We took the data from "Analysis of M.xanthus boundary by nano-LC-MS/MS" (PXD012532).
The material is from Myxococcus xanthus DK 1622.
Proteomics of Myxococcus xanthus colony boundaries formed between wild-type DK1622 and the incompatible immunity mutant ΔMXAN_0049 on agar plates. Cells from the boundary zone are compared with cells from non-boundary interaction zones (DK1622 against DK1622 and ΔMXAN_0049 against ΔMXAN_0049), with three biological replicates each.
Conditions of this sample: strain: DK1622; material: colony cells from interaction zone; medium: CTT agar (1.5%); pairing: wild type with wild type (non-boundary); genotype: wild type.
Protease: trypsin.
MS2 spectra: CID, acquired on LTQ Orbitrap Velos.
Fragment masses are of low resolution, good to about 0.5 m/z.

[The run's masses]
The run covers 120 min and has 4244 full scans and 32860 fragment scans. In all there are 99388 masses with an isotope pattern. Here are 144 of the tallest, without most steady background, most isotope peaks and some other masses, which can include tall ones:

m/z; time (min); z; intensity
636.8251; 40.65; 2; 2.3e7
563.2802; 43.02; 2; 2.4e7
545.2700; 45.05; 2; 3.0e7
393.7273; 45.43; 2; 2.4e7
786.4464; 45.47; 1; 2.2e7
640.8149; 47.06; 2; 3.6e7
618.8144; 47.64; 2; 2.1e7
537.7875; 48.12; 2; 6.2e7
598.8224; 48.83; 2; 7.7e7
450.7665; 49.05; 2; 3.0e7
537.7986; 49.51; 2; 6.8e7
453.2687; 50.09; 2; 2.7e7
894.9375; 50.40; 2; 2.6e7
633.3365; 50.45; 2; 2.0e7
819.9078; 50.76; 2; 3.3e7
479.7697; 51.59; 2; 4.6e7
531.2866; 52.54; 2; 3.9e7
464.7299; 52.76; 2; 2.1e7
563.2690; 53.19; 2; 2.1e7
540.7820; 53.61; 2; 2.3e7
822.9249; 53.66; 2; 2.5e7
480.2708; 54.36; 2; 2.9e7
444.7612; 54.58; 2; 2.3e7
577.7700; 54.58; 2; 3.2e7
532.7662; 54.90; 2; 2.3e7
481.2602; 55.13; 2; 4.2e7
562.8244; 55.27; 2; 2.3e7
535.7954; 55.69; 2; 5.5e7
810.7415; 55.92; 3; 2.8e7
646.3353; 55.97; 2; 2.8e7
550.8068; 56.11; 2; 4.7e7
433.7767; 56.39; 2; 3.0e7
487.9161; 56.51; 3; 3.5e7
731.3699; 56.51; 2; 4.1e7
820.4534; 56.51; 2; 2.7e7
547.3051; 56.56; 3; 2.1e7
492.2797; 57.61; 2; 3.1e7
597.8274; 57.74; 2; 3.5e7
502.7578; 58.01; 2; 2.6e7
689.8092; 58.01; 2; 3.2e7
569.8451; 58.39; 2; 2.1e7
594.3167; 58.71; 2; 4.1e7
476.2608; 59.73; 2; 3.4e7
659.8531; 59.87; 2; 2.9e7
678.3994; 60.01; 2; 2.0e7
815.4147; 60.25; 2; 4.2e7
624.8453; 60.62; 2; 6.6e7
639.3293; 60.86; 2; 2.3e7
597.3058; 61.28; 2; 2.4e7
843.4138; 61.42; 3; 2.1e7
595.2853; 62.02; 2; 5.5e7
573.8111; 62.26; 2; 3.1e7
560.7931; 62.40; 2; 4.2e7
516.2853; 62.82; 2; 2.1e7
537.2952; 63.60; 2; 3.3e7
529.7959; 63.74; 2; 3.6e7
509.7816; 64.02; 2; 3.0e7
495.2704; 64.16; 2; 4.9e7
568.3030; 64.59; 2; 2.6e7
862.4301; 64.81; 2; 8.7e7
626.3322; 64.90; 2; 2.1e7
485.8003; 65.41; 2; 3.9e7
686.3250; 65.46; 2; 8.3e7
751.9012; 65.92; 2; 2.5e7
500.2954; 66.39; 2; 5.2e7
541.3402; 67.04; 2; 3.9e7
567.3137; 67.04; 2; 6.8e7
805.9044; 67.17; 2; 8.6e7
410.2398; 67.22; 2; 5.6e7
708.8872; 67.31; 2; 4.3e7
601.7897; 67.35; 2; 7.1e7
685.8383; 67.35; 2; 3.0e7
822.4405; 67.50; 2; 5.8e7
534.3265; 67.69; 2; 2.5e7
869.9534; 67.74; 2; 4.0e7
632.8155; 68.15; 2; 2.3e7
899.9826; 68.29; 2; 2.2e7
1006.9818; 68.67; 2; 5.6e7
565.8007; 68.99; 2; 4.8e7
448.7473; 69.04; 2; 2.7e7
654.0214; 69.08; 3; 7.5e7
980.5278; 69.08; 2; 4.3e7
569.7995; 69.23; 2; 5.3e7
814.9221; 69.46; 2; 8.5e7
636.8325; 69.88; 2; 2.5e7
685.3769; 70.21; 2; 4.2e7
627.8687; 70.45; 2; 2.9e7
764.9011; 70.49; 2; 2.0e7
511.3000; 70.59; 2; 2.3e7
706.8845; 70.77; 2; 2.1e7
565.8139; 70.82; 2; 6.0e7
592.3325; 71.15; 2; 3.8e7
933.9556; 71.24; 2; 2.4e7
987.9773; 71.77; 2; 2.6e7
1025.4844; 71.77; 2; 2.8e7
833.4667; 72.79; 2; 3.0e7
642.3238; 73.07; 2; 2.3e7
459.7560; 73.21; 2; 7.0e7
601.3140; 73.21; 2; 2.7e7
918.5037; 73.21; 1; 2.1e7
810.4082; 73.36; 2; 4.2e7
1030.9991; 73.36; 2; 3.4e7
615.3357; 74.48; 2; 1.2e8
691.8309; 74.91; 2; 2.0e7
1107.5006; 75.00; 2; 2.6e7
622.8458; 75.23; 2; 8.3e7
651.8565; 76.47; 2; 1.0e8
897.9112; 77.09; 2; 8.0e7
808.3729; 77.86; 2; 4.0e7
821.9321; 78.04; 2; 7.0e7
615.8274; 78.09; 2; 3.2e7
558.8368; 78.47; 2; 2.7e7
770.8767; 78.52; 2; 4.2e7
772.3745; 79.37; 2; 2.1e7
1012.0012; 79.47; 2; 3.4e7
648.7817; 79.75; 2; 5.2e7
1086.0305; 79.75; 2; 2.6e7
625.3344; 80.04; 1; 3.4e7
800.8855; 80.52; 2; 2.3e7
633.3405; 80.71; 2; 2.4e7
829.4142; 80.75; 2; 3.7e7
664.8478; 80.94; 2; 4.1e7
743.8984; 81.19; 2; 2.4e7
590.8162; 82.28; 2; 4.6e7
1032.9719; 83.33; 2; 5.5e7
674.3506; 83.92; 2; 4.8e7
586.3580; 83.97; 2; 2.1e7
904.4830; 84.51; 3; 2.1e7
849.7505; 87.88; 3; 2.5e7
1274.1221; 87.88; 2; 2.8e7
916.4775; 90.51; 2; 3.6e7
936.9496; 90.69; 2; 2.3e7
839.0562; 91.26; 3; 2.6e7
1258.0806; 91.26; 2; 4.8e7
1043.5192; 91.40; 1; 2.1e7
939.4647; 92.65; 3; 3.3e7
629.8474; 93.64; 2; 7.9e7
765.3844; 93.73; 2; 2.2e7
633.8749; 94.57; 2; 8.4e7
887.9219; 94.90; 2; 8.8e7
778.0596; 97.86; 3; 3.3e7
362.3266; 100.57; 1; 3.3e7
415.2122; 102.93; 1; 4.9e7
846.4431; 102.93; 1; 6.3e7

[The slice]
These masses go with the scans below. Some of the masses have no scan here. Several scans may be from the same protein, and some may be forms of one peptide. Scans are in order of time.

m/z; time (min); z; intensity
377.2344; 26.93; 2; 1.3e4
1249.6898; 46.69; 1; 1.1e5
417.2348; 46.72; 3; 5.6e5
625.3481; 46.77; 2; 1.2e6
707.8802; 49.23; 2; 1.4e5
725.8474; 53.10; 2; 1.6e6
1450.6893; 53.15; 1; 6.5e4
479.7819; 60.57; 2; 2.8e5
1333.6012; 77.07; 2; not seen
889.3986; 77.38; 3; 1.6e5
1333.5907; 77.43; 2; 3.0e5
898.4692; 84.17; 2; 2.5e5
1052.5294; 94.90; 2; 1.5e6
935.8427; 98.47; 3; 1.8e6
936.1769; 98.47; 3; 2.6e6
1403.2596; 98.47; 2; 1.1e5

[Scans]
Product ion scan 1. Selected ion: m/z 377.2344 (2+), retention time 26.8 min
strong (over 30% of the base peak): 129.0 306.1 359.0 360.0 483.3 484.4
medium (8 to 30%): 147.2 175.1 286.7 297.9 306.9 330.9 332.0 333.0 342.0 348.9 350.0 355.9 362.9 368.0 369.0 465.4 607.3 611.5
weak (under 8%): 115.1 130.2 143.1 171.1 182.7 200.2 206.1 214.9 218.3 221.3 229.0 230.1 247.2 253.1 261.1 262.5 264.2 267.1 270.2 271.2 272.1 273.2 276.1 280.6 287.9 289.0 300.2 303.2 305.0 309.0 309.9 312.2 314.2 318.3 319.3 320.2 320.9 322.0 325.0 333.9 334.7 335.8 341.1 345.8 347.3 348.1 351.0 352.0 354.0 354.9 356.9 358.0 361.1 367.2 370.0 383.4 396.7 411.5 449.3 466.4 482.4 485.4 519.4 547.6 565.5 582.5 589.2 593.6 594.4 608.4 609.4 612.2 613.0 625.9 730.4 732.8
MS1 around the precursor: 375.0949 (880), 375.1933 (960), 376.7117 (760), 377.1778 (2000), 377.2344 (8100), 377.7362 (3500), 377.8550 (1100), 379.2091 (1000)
Proposed peptides:
#1 AAKPPAAK, probability 99%
Peak assignments:
- 147.2: y1
- 218.3: y2
- 483.3: y5
- 611.5: y6
- 306.1: y6++
- 342.0: y7++
- 143.1: b2
- 465.4: b5
- 607.3: b7
- 129.0: y1-H2O
- 484.4: y5 iso1

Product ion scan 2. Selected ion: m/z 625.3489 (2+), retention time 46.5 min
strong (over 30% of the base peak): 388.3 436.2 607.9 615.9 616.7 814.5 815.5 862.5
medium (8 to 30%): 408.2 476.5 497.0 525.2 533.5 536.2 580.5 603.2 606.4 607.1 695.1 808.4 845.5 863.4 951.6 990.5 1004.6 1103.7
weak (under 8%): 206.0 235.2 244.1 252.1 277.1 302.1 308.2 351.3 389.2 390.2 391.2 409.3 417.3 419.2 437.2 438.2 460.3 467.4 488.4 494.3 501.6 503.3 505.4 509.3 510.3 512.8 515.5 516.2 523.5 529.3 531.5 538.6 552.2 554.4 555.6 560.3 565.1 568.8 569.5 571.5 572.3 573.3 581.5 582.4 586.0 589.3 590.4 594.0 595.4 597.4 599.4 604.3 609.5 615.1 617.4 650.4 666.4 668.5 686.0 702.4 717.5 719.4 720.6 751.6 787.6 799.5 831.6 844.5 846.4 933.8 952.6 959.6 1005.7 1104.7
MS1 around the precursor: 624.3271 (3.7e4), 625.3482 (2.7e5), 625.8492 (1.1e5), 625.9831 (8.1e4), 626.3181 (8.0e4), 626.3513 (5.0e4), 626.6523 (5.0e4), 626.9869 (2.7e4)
Proposed peptides:
#1 LANHPLTDAGIK, probability 99%
Peak assignments:
- 388.3: y4
- 503.3: y5
- 717.5: y7
- 814.5: y8
- 951.6: y9
- 476.5: y9++
- 436.2: b4
- 862.5: b8
- 990.5: b10
- 1103.7: b11
- 419.2: b4-NH3
- 516.2: b5-NH3
- 844.5: b8-H2O
- 845.5: b8-NH3
- 408.2: a4
- 505.4: a5
- 533.5: y10++ or b5
- 616.7: precursor-H2O++
- 389.2: y4 iso1
- 437.2: b4 iso1
- 815.5: y8 iso1
- 846.4: b8-NH3 iso1
- 863.4: b8 iso1
- 952.6: y9 iso1
- 1104.7: b11 iso1

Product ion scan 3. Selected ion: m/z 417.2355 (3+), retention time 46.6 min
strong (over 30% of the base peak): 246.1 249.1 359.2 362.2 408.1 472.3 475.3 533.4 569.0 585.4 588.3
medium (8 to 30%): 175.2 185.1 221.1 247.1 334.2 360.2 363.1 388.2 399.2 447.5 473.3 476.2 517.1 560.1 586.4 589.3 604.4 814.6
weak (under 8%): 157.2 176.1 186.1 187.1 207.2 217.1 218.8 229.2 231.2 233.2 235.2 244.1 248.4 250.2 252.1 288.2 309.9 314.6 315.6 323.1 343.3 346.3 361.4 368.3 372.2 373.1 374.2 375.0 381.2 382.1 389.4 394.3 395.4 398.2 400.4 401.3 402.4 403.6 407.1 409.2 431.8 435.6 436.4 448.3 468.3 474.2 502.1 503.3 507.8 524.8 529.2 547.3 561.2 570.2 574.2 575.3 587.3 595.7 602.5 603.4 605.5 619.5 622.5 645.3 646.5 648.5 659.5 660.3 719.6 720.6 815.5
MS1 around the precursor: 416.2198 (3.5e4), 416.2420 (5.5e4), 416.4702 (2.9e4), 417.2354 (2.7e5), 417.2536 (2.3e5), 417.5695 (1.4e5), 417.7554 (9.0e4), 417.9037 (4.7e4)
Proposed peptides:
#1 LANHPLTDAGIK, probability 98%
Peak assignments:
- 388.2: y4
- 604.4: y6
- 359.2: y7++
- 814.6: y8
- 408.1: y8++
- 569.0: y11++
- 185.1: b2
- 646.5: b6
- 533.4: y10++ or b5
- 605.5: y6 iso1
- 815.5: y8 iso1

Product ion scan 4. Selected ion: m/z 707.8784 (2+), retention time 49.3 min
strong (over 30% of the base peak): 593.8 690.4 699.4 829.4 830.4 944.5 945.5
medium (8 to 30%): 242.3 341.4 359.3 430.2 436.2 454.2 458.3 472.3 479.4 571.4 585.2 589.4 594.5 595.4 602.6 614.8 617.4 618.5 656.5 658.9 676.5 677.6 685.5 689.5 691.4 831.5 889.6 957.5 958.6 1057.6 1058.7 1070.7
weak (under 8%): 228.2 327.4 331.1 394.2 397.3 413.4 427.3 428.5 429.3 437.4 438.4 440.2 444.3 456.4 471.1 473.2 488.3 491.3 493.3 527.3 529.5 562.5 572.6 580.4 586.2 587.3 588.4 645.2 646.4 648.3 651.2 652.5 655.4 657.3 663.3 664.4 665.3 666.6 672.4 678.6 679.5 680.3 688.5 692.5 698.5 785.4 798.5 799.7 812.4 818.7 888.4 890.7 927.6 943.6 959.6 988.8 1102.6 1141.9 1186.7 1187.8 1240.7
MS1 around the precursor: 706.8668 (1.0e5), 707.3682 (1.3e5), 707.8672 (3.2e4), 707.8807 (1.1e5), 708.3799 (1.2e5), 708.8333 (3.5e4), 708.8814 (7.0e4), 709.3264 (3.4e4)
Proposed peptides:
#1 VSSALKPDELAER, probability 99%
Peak assignments:
- 488.3: y4
- 617.4: y5
- 829.4: y7
- 957.5: y8
- 479.4: y8++
- 1070.7: y9
- 571.4: y10++
- 614.8: y11++
- 458.3: b5
- 798.5: b8
- 927.6: b9
- 1240.7: b12
- 812.4: y7-NH3
- 440.2: b5-H2O
- 666.6: b7-NH3
- 430.2: a5
- 830.4: y7 iso1
- 958.6: y8 iso1

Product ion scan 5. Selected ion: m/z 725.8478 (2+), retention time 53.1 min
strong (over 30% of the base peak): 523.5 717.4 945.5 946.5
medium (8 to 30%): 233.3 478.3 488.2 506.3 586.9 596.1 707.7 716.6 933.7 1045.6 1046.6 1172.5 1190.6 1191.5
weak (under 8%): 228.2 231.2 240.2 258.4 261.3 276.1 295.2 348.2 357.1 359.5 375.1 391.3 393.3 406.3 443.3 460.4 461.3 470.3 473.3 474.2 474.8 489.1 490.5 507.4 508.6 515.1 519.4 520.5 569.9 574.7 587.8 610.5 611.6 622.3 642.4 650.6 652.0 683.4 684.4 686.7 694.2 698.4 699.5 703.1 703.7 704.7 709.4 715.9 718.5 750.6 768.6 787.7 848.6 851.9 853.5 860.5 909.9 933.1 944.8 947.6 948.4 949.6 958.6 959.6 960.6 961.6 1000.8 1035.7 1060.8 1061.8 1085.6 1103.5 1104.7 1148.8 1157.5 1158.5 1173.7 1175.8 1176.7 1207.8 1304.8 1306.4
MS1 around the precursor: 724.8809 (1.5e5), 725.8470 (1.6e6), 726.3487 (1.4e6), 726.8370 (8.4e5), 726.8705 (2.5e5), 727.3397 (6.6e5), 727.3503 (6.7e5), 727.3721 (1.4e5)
Proposed peptides:
#1 FISGTPMPTQDEK, probability 99%
Peak assignments:
- 276.1: y2
- 391.3: y3
- 519.4: y4
- 717.4: y6
- 945.5: y8
- 473.3: y8++
- 1046.6: y9
- 523.5: y9++
- 1103.5: y10
- 1190.6: y11
- 596.1: y11++
- 261.3: b2
- 348.2: b3
- 506.3: b5
- 1172.5: y11-H2O
- 586.9: y11-H2O++
- 488.2: b5-H2O
- 1157.5: b11-H2O
- 233.3: a2
- 478.3: a5
- 489.1: b5-H2O iso1
- 507.4: b5 iso1
- 718.5: y6 iso1
- 946.5: y8 iso1
- 1173.7: y11-H2O iso1
- 1191.5: y11 iso1

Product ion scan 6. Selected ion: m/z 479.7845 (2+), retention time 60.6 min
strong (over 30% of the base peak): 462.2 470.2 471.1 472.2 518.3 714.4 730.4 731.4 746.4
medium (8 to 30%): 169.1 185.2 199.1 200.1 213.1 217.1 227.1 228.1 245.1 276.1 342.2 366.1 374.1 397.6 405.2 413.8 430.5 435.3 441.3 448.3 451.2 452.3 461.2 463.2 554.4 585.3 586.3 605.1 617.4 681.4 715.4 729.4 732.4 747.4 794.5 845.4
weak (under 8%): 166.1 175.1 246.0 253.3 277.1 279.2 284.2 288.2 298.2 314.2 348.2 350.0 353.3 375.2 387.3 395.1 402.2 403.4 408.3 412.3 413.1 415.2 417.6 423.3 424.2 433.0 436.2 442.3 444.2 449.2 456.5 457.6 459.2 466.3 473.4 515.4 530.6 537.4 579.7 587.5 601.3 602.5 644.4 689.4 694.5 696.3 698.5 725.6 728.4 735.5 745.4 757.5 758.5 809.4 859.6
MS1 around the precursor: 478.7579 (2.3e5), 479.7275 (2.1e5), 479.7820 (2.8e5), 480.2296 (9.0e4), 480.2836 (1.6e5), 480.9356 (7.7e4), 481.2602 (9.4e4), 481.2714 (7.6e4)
Proposed peptides:
#1 VLEVLETR, probability 98%
Peak assignments:
- 175.1: y1
- 276.1: y2
- 405.2: y3
- 518.3: y4
- 617.4: y5
- 746.4: y6
- 859.6: y7
- 430.5: y7++
- 213.1: b2
- 342.2: b3
- 441.3: b4
- 554.4: b5
- 728.4: y6-H2O
- 729.4: y6-NH3
- 423.3: b4-H2O
- 185.2: a2
- 314.2: a3
- 442.3: b4 iso1
- 747.4: y6 iso1

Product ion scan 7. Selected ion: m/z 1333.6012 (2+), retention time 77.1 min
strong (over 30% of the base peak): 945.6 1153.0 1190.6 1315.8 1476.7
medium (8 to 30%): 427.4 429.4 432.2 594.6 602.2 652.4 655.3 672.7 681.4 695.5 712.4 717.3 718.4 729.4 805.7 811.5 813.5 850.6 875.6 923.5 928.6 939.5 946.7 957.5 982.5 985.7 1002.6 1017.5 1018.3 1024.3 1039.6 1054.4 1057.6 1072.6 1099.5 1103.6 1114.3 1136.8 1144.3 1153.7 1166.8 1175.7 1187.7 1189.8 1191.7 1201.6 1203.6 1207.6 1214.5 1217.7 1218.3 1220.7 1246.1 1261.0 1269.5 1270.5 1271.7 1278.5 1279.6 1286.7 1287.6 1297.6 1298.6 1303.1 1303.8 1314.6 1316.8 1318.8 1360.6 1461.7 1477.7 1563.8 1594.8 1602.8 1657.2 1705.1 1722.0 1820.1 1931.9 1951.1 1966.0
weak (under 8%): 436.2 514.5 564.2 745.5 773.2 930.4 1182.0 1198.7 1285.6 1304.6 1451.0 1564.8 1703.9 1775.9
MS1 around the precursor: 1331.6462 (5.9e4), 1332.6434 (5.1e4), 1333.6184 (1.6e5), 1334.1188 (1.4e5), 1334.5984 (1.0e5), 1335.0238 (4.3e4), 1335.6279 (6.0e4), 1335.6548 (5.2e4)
Compared with scan 5, this peptide measures about 1215.51 Da heavier. The peaks in common include scan 5's y6, y8, y10 and y11. Moved by the same mass, divided by the ion's charge: that scan's b2 to 1476.7 (b13 here), b3 to 1563.8 (b14 here), b5 to 1722.0 (b16 here), y11++ to 1203.6 (y22++ here).
Proposed peptides:
#1 METPPQEQMGSFISGTPMPTQDEK, probability 90%
Peak assignments:
- 717.3: y6
- 945.6: y8
- 1103.6: y10
- 1190.6: y11
- 1303.8: y12
- 652.4: y12++
- 1594.8: y15
- 1153.0: y21++
- 1203.6: y22++
- 813.5: b7
- 1072.6: b9
- 1476.7: b13
- 1563.8: b14
- 1722.0: b16
- 1285.6: y12-H2O
- 1286.7: y12-NH3
- 1966.0: y18-NH3
- 923.5: b8-H2O
- 1054.4: b9-H2O
- 1198.7: b11-H2O
- 1602.8: b15-H2O
- 1703.9: b16-H2O
- 1931.9: b18-H2O
- 946.7: y8 iso1
- 1191.7: y11 iso1
- 1287.6: y12-NH3 iso1
- 1477.7: b13 iso1
- 1564.8: b14 iso1

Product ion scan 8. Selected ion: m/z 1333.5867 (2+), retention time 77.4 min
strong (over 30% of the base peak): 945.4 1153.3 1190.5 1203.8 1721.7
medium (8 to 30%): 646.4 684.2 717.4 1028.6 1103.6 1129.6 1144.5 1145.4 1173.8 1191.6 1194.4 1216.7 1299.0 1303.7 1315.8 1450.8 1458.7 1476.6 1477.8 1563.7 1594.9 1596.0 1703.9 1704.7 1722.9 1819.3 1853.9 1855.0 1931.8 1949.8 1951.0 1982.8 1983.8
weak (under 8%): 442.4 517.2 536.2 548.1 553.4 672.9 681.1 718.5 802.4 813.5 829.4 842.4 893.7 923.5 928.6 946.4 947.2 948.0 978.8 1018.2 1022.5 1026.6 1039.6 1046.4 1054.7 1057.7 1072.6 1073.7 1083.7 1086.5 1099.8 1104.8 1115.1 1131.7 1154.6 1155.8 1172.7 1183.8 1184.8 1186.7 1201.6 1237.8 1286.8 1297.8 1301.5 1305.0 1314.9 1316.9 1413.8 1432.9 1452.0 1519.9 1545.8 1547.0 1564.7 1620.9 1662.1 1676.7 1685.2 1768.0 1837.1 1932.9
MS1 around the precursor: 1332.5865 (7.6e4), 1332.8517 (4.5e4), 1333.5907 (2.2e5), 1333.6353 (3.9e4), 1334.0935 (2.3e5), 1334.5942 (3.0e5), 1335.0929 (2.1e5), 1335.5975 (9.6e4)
The same precursor as scan 7 and at about the same time. Shared peaks include scan 7's y6, y8, y10, y11, y12, y15, y21++ and y22++.
Proposed peptides:
#1 METPPQEQMGSFISGTPMPTQDEK, probability 99%
Peak assignments:
- 717.4: y6
- 945.4: y8
- 1046.4: y9
- 1103.6: y10
- 1190.5: y11
- 1303.7: y12
- 1450.8: y13
- 1594.9: y15
- 1853.9: y17
- 1982.8: y18
- 1153.3: y21++
- 1203.8: y22++
- 684.2: b6
- 813.5: b7
- 1072.6: b9
- 1129.6: b10
- 1216.7: b11
- 1476.6: b13
- 1563.7: b14
- 1620.9: b15
- 1721.7: b16
- 1949.8: b18
- 1028.6: y9-H2O
- 1086.5: y10-NH3
- 923.5: b8-H2O
- 1458.7: b13-H2O
- 1545.8: b14-H2O
- 1703.9: b16-H2O
- 1931.8: b18-H2O
- 718.5: y6 iso1
- 946.4: y8 iso1
- 1073.7: b9 iso1
- 1104.8: y10 iso1
- 1191.6: y11 iso1
- 1477.8: b13 iso1
- 1564.7: b14 iso1
- 1596.0: y15 iso1
- 1704.7: b16-H2O iso1
- 1983.8: y18 iso1

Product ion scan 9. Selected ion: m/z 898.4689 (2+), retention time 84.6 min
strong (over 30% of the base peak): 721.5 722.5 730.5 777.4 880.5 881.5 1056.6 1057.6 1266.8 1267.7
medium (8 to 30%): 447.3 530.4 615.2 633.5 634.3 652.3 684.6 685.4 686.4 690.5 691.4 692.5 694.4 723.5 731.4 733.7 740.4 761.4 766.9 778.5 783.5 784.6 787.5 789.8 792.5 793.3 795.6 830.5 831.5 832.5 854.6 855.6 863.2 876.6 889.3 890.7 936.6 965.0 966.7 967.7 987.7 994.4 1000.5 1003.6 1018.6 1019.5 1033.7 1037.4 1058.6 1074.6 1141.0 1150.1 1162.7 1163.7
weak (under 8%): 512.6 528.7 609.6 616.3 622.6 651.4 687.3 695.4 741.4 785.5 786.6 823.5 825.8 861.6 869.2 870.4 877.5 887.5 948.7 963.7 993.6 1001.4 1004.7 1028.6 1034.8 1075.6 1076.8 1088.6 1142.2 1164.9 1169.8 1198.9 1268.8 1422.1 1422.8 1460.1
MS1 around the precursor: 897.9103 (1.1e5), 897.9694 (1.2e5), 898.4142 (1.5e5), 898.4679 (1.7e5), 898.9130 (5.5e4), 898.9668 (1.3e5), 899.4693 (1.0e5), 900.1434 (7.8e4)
Proposed peptides:
#1 LSLDTPLPEPVEQAMR, probability 99%
Peak assignments:
- 634.3: y5
- 830.5: y7
- 1056.6: y9
- 1266.8: y11
- 684.6: y12++
- 530.4: b5
- 740.4: b7
- 966.7: b9
- 1162.7: b11
- 948.7: b9-H2O
- 741.4: b7 iso1
- 831.5: y7 iso1
- 1057.6: y9 iso1
- 1163.7: b11 iso1
- 1267.7: y11 iso1

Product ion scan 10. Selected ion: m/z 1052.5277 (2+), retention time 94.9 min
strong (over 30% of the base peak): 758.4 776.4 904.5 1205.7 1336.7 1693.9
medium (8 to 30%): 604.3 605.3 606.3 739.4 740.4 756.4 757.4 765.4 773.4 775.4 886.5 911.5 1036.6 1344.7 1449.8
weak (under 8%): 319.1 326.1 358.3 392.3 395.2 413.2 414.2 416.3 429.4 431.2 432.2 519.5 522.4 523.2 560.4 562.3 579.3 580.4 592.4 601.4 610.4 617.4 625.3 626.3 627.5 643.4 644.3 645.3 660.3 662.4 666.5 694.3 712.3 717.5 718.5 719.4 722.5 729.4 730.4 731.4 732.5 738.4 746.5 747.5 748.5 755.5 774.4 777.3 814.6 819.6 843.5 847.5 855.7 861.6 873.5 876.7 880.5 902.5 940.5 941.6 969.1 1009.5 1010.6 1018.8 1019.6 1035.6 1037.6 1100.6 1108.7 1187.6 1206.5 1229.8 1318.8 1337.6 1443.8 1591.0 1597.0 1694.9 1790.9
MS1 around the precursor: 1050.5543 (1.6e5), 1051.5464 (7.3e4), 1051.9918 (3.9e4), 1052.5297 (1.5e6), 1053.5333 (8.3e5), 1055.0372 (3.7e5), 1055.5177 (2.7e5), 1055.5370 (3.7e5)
Proposed peptides: none found

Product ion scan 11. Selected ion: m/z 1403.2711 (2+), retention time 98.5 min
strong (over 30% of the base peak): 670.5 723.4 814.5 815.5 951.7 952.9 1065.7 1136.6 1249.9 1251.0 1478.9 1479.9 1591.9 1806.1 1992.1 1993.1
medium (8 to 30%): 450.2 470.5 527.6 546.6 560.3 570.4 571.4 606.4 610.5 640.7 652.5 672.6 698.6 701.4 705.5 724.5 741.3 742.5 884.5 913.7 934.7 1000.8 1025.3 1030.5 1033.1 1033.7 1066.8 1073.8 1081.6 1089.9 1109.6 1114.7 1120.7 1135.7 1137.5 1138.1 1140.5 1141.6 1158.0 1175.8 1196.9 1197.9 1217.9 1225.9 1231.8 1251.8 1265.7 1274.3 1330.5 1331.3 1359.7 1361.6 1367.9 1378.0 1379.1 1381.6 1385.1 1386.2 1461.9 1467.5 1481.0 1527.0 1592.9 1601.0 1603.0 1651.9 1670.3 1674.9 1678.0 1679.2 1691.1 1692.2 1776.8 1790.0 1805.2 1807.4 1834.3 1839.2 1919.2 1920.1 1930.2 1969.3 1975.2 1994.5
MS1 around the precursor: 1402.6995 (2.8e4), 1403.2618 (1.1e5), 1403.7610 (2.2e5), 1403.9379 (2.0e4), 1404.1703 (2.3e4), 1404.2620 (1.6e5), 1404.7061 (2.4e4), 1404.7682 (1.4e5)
Against scan 2, the neutral mass is about 1555.84 Da heavier. Recurring here: that scan's y8 and y9. Shifted by that mass: that scan's b4 to 1992.1 (b19 here).
Proposed peptides:
#1 LGADVATLPYNVITQLANHPLTDAGIK, probability 99%
Peak assignments:
- 814.5: y8
- 951.7: y9
- 1065.7: y10
- 1136.6: y11
- 1249.9: y12
- 1378.0: y13
- 1478.9: y14
- 1591.9: y15
- 1691.1: y16
- 1805.2: y17
- 1089.9: y20++
- 1140.5: y21++
- 1175.8: y22++
- 527.6: b6
- 1992.1: b19
- 934.7: y9-NH3
- 1231.8: y12-H2O
- 1461.9: y14-NH3
- 610.5: b7-H2O
- 723.4: b8-H2O
- 1196.9: b12-H2O
- 1975.2: b19-NH3
- 724.5: b8-H2O iso1
- 815.5: y8 iso1
- 1066.8: y10 iso1
- 1137.5: y11 iso1
- 1251.0: y12 iso1
- 1379.1: y13 iso1
- 1479.9: y14 iso1
- 1592.9: y15 iso1
- 1692.2: y16 iso1

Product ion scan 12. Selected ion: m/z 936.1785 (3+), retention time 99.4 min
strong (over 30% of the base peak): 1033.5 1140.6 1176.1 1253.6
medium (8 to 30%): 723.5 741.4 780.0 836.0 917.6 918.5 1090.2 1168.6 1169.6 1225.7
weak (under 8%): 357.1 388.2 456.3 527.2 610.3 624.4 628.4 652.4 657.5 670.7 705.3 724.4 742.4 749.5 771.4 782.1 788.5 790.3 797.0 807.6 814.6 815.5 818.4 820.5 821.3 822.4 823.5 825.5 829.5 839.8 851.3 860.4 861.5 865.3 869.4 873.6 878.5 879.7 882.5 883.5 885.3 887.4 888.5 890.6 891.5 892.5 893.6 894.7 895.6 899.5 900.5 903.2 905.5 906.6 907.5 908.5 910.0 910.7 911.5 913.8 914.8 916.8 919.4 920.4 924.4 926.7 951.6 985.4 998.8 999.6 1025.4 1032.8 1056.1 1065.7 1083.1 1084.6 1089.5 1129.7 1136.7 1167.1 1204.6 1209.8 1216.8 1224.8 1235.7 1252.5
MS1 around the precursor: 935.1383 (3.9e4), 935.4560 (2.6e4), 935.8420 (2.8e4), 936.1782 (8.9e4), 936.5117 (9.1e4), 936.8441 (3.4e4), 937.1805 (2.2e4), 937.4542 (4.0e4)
Relative to scan 11, this peptide measures about 0.99 Da heavier. The peaks in common include scan 11's b6, y8, y9, y10, y11, y20++, y21++ and y22++.
Proposed peptides:
#1 LGADVATLPYNVITQ[+0.9840]LANHPLTDAGIK, probability 65%
#2 LGADVATLPYN[+0.9840]VITQLANHPLTDAGIK, probability 25%
These differ only in where the modification sits.
Peak assignments for the leading candidate:
- 388.2: y4
- 814.6: y8
- 951.6: y9
- 1065.7: y10
- 1136.7: y11
- 1033.5: y19++
- 1090.2: y20++
- 1140.6: y21++
- 1176.1: y22++
- 1225.7: y23++
- 357.1: b4
- 456.3: b5
- 527.2: b6
- 628.4: b7
- 741.4: b8
- 836.0: b16++
- 723.5: b8-H2O
- 724.4: b8-H2O iso1
- 742.4: b8 iso1
- 815.5: y8 iso1

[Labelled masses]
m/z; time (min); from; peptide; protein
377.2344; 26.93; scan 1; AAKPPAAK; tal
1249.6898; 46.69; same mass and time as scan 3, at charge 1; LANHPLTDAGIK; tal
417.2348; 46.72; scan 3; LANHPLTDAGIK; tal
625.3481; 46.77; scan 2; LANHPLTDAGIK; tal
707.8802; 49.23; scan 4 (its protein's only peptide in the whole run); VSSALKPDELAER; serA (rests on one peptide)
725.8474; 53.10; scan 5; FISGTPMPTQDEK; DUF4870 domain-containing protein (A0A4Y6CBK0)
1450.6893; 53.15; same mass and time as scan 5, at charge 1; FISGTPMPTQDEK; DUF4870 domain-containing protein (A0A4Y6CBK0)
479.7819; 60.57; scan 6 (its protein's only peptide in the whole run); VLEVLETR; Phosphoenolpyruvate kinase (Q1CXD3) (rests on one peptide)
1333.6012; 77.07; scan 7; METPPQEQMGSFISGTPMPTQDEK; DUF4870 domain-containing protein (A0A4Y6CBK0)
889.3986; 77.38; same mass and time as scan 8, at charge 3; METPPQEQMGSFISGTPMPTQDEK; DUF4870 domain-containing protein (A0A4Y6CBK0)
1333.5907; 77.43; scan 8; METPPQEQMGSFISGTPMPTQDEK; DUF4870 domain-containing protein (A0A4Y6CBK0)
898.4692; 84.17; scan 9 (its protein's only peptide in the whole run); LSLDTPLPEPVEQAMR; Haem-binding uptake Tiki superfamily ChaN domain-containing protein (Q1D115) (rests on one peptide)
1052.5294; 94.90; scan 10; not assigned; -
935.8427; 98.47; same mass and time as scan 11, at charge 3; LGADVATLPYNVITQLANHPLTDAGIK; tal
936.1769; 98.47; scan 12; LGADVATLPYNVITQ[+0.9840]LANHPLTDAGIK (site uncertain); tal
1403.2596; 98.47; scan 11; LGADVATLPYNVITQLANHPLTDAGIK; tal

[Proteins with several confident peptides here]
- Scans 1, 2, 3, 11 and 12: 3 peptides of Probable transaldolase (tal, Q1CZW4). These scans cover residues 178-204 and 216-223 of its 223 residues.
- Scans 5, 7 and 8: 2 peptides of DUF4870 domain-containing protein (HNV28_15725, A0A4Y6CBK0). These scans cover residues 1-24 of its 129 residues.